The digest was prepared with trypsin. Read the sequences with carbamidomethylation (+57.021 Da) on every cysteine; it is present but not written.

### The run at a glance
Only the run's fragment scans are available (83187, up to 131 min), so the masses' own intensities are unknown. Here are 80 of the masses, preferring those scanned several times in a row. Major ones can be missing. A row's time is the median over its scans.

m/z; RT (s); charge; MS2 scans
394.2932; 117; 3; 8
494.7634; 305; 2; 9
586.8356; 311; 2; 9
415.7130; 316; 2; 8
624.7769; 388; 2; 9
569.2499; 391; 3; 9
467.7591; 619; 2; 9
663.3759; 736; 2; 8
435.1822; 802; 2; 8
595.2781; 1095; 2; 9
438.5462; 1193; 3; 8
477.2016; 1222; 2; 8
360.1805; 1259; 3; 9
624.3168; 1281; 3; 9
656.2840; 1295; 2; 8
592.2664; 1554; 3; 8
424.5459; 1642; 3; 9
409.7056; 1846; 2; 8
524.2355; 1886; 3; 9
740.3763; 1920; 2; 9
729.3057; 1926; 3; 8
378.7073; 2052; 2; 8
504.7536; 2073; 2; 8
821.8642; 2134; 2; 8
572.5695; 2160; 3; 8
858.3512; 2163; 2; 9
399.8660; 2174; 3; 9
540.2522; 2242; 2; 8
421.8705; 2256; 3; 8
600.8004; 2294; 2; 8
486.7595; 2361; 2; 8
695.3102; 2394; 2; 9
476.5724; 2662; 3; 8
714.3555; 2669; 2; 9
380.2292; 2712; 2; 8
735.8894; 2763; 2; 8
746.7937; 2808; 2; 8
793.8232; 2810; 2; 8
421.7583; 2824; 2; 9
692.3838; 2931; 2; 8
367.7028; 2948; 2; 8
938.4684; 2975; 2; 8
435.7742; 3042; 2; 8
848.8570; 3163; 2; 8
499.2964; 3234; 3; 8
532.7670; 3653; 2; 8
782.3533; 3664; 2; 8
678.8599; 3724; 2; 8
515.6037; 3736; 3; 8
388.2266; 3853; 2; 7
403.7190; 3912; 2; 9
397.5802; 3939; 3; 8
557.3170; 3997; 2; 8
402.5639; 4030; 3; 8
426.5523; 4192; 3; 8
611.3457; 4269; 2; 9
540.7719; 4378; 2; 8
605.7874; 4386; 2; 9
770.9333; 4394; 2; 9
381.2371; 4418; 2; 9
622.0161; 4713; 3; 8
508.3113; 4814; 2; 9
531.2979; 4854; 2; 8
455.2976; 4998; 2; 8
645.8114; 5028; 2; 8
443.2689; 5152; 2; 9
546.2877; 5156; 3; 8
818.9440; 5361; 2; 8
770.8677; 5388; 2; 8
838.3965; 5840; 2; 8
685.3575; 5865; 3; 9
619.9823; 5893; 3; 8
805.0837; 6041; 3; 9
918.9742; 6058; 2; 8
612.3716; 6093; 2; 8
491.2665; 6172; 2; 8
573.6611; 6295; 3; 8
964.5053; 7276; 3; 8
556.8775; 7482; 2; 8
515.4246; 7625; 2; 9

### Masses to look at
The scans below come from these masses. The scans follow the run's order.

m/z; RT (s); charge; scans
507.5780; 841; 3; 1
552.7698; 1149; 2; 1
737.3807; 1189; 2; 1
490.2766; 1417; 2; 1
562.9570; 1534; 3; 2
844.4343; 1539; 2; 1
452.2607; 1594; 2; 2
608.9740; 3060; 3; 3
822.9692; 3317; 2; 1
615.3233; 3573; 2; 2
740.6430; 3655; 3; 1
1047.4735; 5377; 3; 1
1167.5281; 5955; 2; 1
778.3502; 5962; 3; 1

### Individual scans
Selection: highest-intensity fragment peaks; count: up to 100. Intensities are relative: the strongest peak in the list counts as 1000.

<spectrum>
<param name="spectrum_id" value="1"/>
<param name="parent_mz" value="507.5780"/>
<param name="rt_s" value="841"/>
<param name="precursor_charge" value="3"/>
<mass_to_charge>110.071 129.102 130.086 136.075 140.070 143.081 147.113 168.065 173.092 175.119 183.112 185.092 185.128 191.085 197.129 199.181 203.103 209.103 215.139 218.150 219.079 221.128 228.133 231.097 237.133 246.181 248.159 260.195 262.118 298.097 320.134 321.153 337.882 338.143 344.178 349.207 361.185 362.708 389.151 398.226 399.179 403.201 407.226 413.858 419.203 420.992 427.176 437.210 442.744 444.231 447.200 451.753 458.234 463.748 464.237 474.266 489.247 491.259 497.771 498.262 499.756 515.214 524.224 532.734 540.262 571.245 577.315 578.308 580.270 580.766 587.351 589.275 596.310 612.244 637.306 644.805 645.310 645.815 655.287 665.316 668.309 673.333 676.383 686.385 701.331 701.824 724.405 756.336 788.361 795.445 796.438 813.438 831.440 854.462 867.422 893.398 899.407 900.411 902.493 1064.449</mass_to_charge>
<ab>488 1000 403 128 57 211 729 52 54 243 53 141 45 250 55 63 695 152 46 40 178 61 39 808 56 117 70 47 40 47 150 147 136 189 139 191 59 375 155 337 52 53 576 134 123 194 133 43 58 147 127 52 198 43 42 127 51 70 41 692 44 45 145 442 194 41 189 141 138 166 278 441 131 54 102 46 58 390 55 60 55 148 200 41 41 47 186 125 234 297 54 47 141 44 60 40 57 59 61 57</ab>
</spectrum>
Interpreted peaks: y1 at 175.12; y4 at 403.20; y5 at 540.26; y6 at 655.29; y7 at 756.34; y8 at 893.40; y8^2+ at 447.20; y10 at 1064.45; y10^2+ at 532.73; y11^2+ at 589.28; y12^2+ at 645.82; b2 at 231.10; b3 at 344.18; y5-NH3^2+ at 262.12; y10-NH3^2+ at 524.22; y11-H2O^2+ at 580.27; y11-NH3^2+ at 580.77; y12-NH3^2+ at 637.31; y13-H2O^2+ at 701.33; y13-NH3^2+ at 701.82; a2 at 203.10; imm(H) at 110.07
Potential peptides: {"TEIIGNHTDHNGGR": "secure"}

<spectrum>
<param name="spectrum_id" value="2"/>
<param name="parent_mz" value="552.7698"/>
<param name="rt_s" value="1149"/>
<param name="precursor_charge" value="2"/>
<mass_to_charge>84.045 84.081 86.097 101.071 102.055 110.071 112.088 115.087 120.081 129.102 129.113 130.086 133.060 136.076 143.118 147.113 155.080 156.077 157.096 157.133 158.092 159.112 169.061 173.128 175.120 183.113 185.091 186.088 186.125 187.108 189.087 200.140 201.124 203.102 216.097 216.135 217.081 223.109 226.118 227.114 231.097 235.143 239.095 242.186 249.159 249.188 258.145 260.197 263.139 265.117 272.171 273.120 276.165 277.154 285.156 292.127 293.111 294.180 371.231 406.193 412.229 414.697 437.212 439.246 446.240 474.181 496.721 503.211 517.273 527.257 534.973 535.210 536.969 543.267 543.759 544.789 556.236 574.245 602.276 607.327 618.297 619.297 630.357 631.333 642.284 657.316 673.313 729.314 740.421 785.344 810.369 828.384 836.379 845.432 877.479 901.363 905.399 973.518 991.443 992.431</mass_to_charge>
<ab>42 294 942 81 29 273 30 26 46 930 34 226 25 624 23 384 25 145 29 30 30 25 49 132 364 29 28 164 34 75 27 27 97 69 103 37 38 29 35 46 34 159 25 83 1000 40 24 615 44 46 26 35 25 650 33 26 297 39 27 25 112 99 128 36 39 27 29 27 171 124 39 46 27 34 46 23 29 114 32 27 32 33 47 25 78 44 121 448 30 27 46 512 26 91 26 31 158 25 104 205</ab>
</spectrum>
Interpreted peaks: y1 at 156.08; y2 at 227.11; y4 at 412.23; y5 at 527.26; y6 at 642.28; y7 at 729.31; y8 at 828.38; y8^2+ at 414.70; y9 at 991.44; b2 at 277.15; y8-H2O at 810.37; a2 at 249.16; precursor-H2O^2+ at 543.76; VS-CO internal at 159.11; GK internal at 186.13; VS internal at 187.11; KA internal at 200.14; YV-CO internal at 235.14; YV internal at 263.14; imm(K-NH3) at 84.08; imm(L/I) at 86.10; imm(H) at 110.07; imm(Y) at 136.08
Potential peptides: {"IYVSDDGKAH": "secure"}

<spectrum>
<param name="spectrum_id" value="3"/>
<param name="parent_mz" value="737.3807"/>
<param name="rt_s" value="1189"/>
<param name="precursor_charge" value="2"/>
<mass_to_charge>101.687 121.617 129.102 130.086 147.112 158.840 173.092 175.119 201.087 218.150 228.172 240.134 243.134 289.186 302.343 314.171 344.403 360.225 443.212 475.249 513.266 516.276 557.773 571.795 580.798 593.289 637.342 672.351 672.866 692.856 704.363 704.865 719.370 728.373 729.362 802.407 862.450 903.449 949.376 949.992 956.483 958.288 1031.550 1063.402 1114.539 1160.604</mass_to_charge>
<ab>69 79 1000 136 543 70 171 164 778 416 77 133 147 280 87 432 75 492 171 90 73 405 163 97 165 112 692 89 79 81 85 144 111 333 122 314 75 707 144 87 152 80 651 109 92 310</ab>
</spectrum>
Interpreted peaks: y1 at 147.11; y2 at 218.15; y3 at 289.19; y4 at 360.23; y5 at 475.25; y8 at 802.41; y9 at 903.45; y10 at 1031.55; y10^2+ at 516.28; y11 at 1160.60; y11^2+ at 580.80; y12^2+ at 637.34; b2 at 201.09; b3 at 314.17; b4 at 443.21; b6 at 672.35; b10 at 1114.54; b10^2+ at 557.77; b11^2+ at 593.29; y1-H2O at 129.10; y1-NH3 at 130.09; y11-H2O^2+ at 571.80; y13-H2O^2+ at 692.86; a2 at 173.09; precursor-H2O^2+ at 728.37; EL internal at 243.13
Potential peptides: {"AELEKTNNVDAAAK": "secure"}

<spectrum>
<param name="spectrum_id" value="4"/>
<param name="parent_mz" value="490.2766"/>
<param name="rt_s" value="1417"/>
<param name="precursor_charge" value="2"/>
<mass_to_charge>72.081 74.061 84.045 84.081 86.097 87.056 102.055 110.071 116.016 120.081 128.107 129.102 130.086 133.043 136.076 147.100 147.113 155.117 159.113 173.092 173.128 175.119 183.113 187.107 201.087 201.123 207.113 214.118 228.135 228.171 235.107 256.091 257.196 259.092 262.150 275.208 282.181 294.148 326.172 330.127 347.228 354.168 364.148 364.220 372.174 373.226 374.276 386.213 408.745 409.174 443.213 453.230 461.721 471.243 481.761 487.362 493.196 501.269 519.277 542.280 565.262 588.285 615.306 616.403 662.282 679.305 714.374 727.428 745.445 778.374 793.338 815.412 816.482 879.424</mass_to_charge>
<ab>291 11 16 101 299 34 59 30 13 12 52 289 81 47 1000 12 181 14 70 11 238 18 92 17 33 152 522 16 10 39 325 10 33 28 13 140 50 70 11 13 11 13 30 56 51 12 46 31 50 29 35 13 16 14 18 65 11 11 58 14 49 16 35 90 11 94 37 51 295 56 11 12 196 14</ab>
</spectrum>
Interpreted peaks: y1 at 147.11; y2 at 275.21; y3 at 374.28; y4 at 487.36; y5 at 616.40; y6 at 745.45; y6^2+ at 373.23; y7 at 816.48; y7^2+ at 408.75; b2 at 235.11; b3 at 364.15; b4 at 493.20; y1-H2O at 129.10; y1-NH3 at 130.09; y2-H2O at 257.20; y6-H2O at 727.43; y6-H2O^2+ at 364.22; a2 at 207.11; precursor-NH3^2+ at 481.76; AE-CO internal at 173.09; AE internal at 201.09; VK internal at 228.17; EE internal at 259.09; AEE internal at 330.13; EEL-H2O internal at 354.17; EEL internal at 372.17; AEEL internal at 443.21; EELV internal at 471.24; imm(V) at 72.08; imm(E-H2O) at 84.05; imm(K-NH3) at 84.08; imm(L/I) at 86.10; imm(E) at 102.06; imm(Y) at 136.08
Potential peptides: {"YAEELVKK": "secure"}

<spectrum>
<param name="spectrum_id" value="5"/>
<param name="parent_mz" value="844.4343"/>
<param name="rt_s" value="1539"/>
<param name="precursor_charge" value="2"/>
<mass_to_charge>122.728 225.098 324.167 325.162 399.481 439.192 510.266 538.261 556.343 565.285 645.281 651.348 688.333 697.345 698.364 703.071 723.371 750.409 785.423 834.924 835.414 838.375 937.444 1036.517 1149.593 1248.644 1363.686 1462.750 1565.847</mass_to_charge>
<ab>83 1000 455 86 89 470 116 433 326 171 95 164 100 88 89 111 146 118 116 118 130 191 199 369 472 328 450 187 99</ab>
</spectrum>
Interpreted peaks: y5 at 565.29; y8 at 838.38; y9 at 937.44; y10 at 1036.52; y11 at 1149.59; y13 at 1363.69; y14 at 1462.75; b2 at 225.10; b3 at 324.17; b4 at 439.19; b5 at 538.26; b6 at 651.35; b7 at 750.41; y14-NH3^2+ at 723.37; a5 at 510.27; precursor-H2O^2+ at 834.92; precursor-NH3^2+ at 835.41
Potential peptides: {"SHVDVIVVDSAHGHSK with an M+1 precursor": "secure"}

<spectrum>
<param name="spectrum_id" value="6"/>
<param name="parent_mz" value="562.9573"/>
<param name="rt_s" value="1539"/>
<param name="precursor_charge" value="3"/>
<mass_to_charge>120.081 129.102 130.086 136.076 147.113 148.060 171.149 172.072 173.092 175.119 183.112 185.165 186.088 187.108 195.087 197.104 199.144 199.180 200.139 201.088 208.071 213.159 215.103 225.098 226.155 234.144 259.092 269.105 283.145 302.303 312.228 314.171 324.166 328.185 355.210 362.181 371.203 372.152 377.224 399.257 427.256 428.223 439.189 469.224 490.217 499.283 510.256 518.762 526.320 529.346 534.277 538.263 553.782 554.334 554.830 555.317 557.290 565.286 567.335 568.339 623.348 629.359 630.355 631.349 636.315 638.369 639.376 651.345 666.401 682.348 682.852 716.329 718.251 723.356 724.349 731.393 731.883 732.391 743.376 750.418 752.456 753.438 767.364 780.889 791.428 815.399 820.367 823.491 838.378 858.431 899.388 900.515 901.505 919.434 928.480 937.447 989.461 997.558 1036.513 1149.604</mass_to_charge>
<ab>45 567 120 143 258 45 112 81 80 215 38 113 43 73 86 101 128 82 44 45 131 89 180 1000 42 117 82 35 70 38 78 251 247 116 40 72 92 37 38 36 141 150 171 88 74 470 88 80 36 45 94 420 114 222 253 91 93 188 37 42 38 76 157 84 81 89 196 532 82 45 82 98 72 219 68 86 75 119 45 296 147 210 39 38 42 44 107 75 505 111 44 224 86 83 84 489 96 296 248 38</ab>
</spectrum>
Interpreted peaks: y1 at 147.11; y2 at 234.14; y3 at 371.20; y4 at 428.22; y5 at 565.29; y5^2+ at 283.15; y6 at 636.32; y7 at 723.36; y7^2+ at 362.18; y8 at 838.38; y9 at 937.45; y9^2+ at 469.22; y10 at 1036.51; y10^2+ at 518.76; y11 at 1149.60; y13^2+ at 682.35; y14^2+ at 731.88; b2 at 225.10; b3 at 324.17; b4 at 439.19; b5 at 538.26; b6 at 651.35; b7 at 750.42; y1-H2O at 129.10; y1-NH3 at 130.09; y8-H2O at 820.37; y9-H2O at 919.43; y10-NH3^2+ at 510.26; b7-H2O at 732.39; a2 at 197.10; a6 at 623.35; VV-CO internal at 171.15; VI-CO internal at 185.17; VD-CO internal at 187.11; HG internal at 195.09; VV internal at 199.14; VI internal at 213.16; VD internal at 215.10; VIV internal at 312.23; VDV internal at 314.17; DVI internal at 328.19; VDVI internal at 427.26
Potential peptides: {"SHVDVIVVDSAHGHSK": "secure"}

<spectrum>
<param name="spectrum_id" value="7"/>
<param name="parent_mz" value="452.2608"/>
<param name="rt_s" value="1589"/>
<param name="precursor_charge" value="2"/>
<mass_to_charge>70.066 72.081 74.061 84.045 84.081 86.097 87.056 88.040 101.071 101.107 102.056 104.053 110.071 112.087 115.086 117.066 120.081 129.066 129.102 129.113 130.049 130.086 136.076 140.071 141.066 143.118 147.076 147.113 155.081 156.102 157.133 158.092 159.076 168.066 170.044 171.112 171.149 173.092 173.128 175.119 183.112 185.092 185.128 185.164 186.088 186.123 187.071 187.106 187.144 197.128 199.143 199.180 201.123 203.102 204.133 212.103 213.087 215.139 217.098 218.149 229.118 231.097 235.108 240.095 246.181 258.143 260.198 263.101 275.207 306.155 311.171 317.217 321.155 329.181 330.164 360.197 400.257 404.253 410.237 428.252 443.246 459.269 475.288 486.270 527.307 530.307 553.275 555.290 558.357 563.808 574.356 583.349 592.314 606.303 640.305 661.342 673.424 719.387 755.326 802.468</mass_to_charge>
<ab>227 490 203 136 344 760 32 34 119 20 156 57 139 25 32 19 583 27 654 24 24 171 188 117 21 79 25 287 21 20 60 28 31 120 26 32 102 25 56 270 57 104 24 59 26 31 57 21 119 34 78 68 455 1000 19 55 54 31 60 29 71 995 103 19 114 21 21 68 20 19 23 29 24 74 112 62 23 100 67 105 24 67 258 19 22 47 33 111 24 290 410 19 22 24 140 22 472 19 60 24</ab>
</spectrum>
Interpreted peaks: y1 at 147.11; y2 at 246.18; y3 at 317.22; y4 at 404.25; y5 at 475.29; y6 at 574.36; y7 at 673.42; y8 at 802.47; b2 at 231.10; b3 at 330.16; y1-H2O at 129.10; y1-NH3 at 130.09; b2-H2O at 213.09; a1 at 74.06; a2 at 203.10; VAS internal at 258.14; VASA internal at 329.18; imm(V) at 72.08; imm(E-H2O) at 84.05; imm(K-NH3) at 84.08; imm(K) at 101.11; imm(E) at 102.06
Potential peptides: {"TEVVASAVK": "secure"}

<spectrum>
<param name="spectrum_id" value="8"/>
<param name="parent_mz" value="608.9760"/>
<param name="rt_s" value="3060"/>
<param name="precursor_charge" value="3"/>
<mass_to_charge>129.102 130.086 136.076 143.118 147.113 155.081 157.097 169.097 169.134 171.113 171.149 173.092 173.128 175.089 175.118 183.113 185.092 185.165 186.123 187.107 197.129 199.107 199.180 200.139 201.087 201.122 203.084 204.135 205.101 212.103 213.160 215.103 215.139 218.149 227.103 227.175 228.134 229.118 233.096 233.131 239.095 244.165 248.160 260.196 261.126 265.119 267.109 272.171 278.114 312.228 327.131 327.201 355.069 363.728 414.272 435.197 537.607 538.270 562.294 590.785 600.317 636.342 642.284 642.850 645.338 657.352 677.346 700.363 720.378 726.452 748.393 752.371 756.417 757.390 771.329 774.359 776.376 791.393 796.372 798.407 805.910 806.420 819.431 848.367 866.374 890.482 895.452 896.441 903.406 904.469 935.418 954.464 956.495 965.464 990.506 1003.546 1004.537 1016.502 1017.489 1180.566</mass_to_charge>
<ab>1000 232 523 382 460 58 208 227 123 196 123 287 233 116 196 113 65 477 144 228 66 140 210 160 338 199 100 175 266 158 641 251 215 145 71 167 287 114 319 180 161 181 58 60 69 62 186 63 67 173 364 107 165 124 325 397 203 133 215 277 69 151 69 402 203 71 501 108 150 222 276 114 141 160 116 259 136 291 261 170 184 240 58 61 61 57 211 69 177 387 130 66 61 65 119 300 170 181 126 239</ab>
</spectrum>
Interpreted peaks: y1 at 147.11; y2 at 204.14; y4 at 414.27; y7 at 726.45; y7^2+ at 363.73; y12^2+ at 642.85; y13^2+ at 700.36; y14^2+ at 757.39; y15^2+ at 805.91; y15^3+ at 537.61; b2 at 215.10; y1-H2O at 129.10; y1-NH3 at 130.09; y2-H2O at 186.12; a2 at 187.11
Potential peptides: {"VDPNDPAFENPSKPIGK": "secure"}

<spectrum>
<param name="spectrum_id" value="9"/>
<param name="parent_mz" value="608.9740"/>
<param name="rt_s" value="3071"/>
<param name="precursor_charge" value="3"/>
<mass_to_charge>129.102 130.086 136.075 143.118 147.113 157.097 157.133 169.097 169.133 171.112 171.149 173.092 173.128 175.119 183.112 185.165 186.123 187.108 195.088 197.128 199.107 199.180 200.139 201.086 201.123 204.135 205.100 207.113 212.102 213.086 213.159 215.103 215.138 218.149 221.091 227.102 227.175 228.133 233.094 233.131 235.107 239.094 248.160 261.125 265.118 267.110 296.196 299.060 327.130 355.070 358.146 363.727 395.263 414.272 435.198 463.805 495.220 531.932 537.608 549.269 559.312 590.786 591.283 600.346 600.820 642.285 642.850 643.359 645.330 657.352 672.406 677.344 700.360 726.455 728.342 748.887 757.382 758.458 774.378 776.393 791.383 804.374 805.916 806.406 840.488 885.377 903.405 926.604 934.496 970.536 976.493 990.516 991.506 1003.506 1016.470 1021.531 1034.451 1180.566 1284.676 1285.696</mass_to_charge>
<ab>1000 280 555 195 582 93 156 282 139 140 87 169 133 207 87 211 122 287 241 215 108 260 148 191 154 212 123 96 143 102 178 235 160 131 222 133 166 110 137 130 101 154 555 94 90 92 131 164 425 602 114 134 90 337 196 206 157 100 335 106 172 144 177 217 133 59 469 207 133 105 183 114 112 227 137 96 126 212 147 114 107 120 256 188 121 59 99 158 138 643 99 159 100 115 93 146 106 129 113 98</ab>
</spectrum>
Same precursor as scan 8 and at about the same time. Shared peaks include that scan's y4, y7, y7^2+, y12^2+, y13^2+, y14^2+, y15^2+ and y15^3+.
Interpreted peaks: y1 at 147.11; y2 at 204.14; y4 at 414.27; y7 at 726.46; y7^2+ at 363.73; y8 at 840.49; y12 at 1284.68; y12^2+ at 642.85; y13^2+ at 700.36; y14^2+ at 757.38; y15^2+ at 805.92; y15^3+ at 537.61; b2 at 215.10; y1-H2O at 129.10; y1-NH3 at 130.09; y2-H2O at 186.12; y14-NH3^2+ at 748.89; a2 at 187.11
Potential peptides: {"VDPNDPAFENPSKPIGK": "secure"}

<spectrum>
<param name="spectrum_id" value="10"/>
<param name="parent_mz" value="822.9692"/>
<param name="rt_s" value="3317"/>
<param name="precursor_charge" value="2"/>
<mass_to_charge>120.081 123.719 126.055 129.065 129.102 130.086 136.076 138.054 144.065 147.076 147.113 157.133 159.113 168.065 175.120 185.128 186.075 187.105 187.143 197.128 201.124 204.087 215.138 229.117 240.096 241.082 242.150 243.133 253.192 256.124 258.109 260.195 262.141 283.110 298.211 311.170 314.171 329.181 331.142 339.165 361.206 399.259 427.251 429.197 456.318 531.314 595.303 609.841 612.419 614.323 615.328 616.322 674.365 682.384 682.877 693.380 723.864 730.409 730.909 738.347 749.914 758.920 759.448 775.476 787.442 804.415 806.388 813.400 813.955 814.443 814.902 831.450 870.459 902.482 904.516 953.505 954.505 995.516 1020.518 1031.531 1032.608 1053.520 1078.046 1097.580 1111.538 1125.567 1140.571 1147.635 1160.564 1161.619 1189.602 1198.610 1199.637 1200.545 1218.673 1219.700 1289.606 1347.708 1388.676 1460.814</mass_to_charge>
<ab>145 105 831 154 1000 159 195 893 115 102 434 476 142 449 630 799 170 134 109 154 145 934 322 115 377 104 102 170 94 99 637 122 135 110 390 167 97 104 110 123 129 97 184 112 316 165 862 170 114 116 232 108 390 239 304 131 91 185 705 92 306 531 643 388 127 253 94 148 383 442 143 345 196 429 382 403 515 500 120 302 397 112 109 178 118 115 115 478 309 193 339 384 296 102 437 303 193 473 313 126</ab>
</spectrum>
Interpreted peaks: none
Potential peptides: no reliable match

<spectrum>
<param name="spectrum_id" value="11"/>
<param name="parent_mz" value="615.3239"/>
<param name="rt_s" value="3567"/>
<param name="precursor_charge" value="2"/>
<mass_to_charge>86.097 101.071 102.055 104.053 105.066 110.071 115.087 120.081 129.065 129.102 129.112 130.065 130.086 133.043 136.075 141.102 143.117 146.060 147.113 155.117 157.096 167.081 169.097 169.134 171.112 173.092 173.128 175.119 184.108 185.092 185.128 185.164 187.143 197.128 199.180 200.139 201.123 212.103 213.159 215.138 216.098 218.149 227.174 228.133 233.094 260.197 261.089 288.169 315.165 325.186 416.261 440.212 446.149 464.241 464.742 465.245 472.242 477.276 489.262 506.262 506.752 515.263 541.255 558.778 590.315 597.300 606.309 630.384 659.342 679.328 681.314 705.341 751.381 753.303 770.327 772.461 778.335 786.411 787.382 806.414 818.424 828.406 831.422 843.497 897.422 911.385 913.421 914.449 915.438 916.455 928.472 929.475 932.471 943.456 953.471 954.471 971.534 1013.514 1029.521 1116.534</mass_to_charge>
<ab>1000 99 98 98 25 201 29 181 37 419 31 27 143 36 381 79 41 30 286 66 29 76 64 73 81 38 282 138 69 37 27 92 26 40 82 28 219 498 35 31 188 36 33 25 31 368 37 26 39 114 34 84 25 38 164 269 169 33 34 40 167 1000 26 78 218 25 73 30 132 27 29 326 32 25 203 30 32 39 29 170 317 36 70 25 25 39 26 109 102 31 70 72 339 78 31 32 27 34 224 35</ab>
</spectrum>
Interpreted peaks: y1 at 147.11; y2 at 260.20; y4 at 489.26; y5 at 590.32; y6 at 705.34; y7 at 818.42; y8 at 932.47; y9 at 1029.52; y9^2+ at 515.26; y10^2+ at 558.78; b2 at 201.12; y1-H2O at 129.10; y1-NH3 at 130.09; y4-NH3 at 472.24; y8-H2O at 914.45; y8-NH3 at 915.44; y9-H2O^2+ at 506.26; y9-NH3^2+ at 506.75; a2 at 173.13; SP-CO internal at 157.10; SP-H2O internal at 167.08; PN-CO internal at 184.11; SP internal at 185.09; NI-CO internal at 200.14; PN internal at 212.10; TN internal at 216.10; NI internal at 228.13; PNI internal at 325.19; PNID internal at 440.21; DTND internal at 446.15; imm(L/I) at 86.10
Potential peptides: {"LSPNIDTNDLK": "secure"}

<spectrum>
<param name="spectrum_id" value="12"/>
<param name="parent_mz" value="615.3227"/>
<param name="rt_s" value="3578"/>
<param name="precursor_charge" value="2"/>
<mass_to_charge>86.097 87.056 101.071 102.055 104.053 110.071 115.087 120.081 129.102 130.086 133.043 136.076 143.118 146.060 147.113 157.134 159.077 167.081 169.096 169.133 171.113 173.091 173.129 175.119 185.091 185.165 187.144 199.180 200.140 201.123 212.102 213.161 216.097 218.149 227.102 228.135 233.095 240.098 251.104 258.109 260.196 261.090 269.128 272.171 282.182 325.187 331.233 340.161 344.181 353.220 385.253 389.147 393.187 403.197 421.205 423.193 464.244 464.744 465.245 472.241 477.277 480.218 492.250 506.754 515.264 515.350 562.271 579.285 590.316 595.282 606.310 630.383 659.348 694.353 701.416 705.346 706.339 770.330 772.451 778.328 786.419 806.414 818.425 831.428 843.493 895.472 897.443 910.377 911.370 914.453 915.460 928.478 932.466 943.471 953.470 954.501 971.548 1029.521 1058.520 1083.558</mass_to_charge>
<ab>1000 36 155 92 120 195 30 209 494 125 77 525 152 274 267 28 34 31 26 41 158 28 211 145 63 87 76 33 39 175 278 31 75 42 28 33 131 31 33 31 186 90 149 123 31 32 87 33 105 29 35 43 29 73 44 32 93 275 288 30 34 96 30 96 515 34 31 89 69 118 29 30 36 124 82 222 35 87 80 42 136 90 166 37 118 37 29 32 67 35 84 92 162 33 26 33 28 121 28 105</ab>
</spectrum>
The same precursor as scan 11 and at about the same time. Shared peaks include that scan's y1, y2, y5, y6, y7, y8, y9 and y9^2+.
Interpreted peaks: y1 at 147.11; y2 at 260.20; y5 at 590.32; y6 at 705.35; y7 at 818.43; y8 at 932.47; y9 at 1029.52; y9^2+ at 515.26; b2 at 201.12; y1-H2O at 129.10; y1-NH3 at 130.09; y4-NH3 at 472.24; y8-H2O at 914.45; y9-NH3^2+ at 506.75; a2 at 173.13; precursor-H2O^2+ at 606.31; PNI internal at 325.19; imm(L/I) at 86.10; imm(N) at 87.06
Potential peptides: {"LSPNIDTNDLK": "secure"}

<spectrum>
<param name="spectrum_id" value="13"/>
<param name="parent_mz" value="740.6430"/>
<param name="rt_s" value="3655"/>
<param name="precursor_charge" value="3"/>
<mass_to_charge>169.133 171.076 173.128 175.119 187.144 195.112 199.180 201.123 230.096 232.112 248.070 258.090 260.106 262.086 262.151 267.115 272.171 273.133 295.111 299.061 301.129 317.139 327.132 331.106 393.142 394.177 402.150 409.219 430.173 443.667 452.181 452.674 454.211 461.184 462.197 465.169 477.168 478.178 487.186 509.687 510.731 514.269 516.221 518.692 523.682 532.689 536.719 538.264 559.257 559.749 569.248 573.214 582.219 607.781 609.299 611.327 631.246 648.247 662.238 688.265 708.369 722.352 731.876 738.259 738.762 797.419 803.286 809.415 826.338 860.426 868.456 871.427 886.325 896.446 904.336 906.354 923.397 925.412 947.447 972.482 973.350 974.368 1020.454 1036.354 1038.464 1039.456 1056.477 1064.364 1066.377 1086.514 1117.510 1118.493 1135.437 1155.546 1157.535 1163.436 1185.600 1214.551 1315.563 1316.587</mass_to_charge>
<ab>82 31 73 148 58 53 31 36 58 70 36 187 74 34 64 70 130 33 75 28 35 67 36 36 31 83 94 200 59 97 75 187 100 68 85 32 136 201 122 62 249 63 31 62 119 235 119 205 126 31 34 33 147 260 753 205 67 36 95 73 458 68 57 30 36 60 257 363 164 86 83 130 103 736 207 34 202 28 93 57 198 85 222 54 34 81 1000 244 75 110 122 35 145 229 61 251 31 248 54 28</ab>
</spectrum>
Interpreted peaks: y1 at 175.12; y2 at 262.15; y3 at 409.22; y4 at 538.26; y5 at 609.30; y6 at 708.37; y7 at 809.42; y8 at 896.45; y9 at 1056.48; y10 at 1155.55; b2 at 317.14; b3 at 477.17; b5 at 631.25; b6 at 688.27; b7 at 803.29; b7^2+ at 402.15; b8 at 904.34; b8^2+ at 452.67; b9 at 1064.36; b9^2+ at 532.69; b10 at 1163.44; b10^2+ at 582.22; b11^2+ at 662.24; y9-H2O at 1038.46; y9-NH3 at 1039.46; b7-H2O^2+ at 393.14; b8-H2O at 886.33; b8-H2O^2+ at 443.67; b9-H2O^2+ at 523.68; b10-H2O^2+ at 573.21; a10 at 1135.44; TV-CO internal at 173.13; TV internal at 201.12; CP-CO internal at 230.10; CV-CO internal at 232.11; CS internal at 248.07; CP internal at 258.09; CV internal at 260.11; TC internal at 262.09; PGGD internal at 327.13
Potential peptides: {"CRCPGGDTCVCSTVAEFSR with an M+1 precursor": "secure"}

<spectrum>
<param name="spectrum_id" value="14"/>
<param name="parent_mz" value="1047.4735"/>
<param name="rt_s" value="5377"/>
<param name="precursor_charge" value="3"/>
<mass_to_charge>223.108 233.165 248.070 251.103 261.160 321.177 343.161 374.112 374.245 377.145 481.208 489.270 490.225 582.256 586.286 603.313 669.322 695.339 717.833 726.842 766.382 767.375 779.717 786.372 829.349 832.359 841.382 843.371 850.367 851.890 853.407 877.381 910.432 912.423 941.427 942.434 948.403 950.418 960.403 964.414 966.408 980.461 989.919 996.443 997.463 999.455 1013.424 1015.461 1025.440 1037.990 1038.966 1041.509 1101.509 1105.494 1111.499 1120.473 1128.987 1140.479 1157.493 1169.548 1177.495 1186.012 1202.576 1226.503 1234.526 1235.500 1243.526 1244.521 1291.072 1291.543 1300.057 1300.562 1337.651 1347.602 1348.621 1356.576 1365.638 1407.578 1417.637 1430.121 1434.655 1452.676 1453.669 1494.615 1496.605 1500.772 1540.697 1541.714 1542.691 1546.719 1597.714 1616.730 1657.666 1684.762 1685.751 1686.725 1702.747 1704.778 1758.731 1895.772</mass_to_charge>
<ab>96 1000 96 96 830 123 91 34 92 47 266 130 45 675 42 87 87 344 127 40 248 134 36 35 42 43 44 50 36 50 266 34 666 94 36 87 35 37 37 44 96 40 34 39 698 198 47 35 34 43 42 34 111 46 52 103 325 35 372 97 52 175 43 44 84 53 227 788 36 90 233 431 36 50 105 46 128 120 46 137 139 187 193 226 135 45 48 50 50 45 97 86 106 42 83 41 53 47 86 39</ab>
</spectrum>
Interpreted peaks: none
Potential peptides: not identified

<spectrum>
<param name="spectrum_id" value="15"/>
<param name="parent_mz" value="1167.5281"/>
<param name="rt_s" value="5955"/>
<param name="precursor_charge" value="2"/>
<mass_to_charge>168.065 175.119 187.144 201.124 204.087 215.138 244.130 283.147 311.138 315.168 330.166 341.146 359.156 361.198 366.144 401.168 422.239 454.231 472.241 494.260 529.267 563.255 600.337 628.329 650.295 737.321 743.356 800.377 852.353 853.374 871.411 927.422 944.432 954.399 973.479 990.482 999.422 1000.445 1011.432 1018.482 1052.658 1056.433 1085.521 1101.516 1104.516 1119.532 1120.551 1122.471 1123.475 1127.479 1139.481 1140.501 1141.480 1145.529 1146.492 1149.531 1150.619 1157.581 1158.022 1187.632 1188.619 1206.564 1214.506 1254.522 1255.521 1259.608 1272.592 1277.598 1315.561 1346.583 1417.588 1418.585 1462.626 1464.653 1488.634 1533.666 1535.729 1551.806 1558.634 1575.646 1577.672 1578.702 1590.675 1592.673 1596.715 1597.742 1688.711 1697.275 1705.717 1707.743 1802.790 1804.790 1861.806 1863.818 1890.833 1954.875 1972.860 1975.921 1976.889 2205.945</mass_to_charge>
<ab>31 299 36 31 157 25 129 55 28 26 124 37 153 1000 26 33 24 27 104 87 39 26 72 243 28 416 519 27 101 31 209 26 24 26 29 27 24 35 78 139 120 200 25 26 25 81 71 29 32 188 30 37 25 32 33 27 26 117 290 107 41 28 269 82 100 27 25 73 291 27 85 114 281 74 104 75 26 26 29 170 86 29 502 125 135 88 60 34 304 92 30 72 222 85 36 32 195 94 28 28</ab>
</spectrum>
Interpreted peaks: y1 at 175.12; y2 at 361.20; y4 at 563.26; y5 at 650.30; y6 at 737.32; y7 at 852.35; y8 at 999.42; y9 at 1056.43; y10 at 1127.48; y11 at 1214.51; y12 at 1315.56; y13 at 1462.63; y14 at 1533.67; y15 at 1590.68; y16 at 1705.72; y17 at 1804.79; y18 at 1861.81; b2 at 244.13; b3 at 359.16; b4 at 472.24; b5 at 529.27; b6 at 628.33; b7 at 743.36; b8 at 800.38; b9 at 871.41; b10 at 1018.48; b11 at 1119.53; b12 at 1206.56; b13 at 1277.60; b16 at 1596.72; b20 at 1972.86; y16-NH3 at 1688.71; b3-H2O at 341.15; b4-H2O at 454.23; b11-H2O at 1101.52; b13-H2O at 1259.61; b15-NH3 at 1464.65; b16-H2O at 1578.70; a6 at 600.34; precursor-H2O^2+ at 1158.02; DDLG internal at 401.17
Potential peptides: {"KDDLGVDGAFTSAGFDSSSDWR with an M+1 precursor": "secure"}

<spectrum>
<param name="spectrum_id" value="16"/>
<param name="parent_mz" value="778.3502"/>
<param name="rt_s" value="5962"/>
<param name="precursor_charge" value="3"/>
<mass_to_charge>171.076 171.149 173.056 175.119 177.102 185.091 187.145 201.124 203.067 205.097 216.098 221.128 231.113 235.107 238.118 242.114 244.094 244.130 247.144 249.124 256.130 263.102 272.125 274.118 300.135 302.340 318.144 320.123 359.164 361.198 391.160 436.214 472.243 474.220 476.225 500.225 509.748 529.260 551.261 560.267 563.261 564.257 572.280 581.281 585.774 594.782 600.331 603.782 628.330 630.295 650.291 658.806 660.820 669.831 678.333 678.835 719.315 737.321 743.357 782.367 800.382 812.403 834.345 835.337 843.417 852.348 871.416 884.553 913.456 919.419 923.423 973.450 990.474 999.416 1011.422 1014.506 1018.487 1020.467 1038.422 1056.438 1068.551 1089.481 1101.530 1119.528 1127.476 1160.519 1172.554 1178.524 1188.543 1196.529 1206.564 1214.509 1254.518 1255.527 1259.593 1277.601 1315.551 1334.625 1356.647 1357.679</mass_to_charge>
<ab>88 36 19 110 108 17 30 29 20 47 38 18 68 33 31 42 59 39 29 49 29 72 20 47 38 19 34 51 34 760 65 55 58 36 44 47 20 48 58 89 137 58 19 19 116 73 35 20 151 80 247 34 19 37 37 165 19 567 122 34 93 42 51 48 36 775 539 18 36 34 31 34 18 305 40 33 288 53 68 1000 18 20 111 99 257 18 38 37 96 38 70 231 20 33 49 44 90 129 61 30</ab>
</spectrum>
Interpreted peaks: y1 at 175.12; y2 at 361.20; y3 at 476.23; y4 at 563.26; y5 at 650.29; y6 at 737.32; y7 at 852.35; y8 at 999.42; y9 at 1056.44; y10 at 1127.48; y11 at 1214.51; y12 at 1315.55; b2 at 244.13; b4 at 472.24; b5 at 529.26; b6 at 628.33; b7 at 743.36; b8 at 800.38; b9 at 871.42; b9^2+ at 436.21; b10 at 1018.49; b10^2+ at 509.75; b11 at 1119.53; b11^2+ at 560.27; b12 at 1206.56; b12^2+ at 603.78; b13 at 1277.60; b14 at 1334.63; y6-H2O at 719.32; y7-H2O at 834.35; y9-H2O at 1038.42; b3-H2O^2+ at 171.08; b5-H2O^2+ at 256.13; b8-H2O at 782.37; b11-H2O at 1101.53; b11-H2O^2+ at 551.26; b12-H2O at 1188.54; b12-H2O^2+ at 594.78; b13-H2O at 1259.59; b13-H2O^2+ at 630.30; b14-H2O^2+ at 658.81; a9 at 843.42; DG internal at 173.06; GF-CO internal at 177.10; DS internal at 203.07; GF internal at 205.10; SAG internal at 216.10; FT-CO internal at 221.13; FT-H2O internal at 231.11; FD-CO internal at 235.11; DGA internal at 244.09; FT internal at 249.12; FD internal at 263.10; GVD internal at 272.13; GFD internal at 320.12; DGAF internal at 391.16
Potential peptides: {"KDDLGVDGAFTSAGFDSSSDWR": "secure"}

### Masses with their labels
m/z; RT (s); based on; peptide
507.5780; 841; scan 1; TEIIGNHTDHNGGR
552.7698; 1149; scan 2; IYVSDDGKAH
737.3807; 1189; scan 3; AELEKTNNVDAAAK
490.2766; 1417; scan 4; YAEELVKK
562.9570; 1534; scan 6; SHVDVIVVDSAHGHSK
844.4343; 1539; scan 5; SHVDVIVVDSAHGHSK with an M+1 precursor
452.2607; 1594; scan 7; TEVVASAVK
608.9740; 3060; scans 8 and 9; VDPNDPAFENPSKPIGK
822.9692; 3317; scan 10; unlabelled
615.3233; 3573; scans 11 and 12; LSPNIDTNDLK
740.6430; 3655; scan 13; CRCPGGDTCVCSTVAEFSR with an M+1 precursor
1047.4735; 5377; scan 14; unlabelled
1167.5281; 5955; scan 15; KDDLGVDGAFTSAGFDSSSDWR with an M+1 precursor
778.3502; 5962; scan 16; KDDLGVDGAFTSAGFDSSSDWR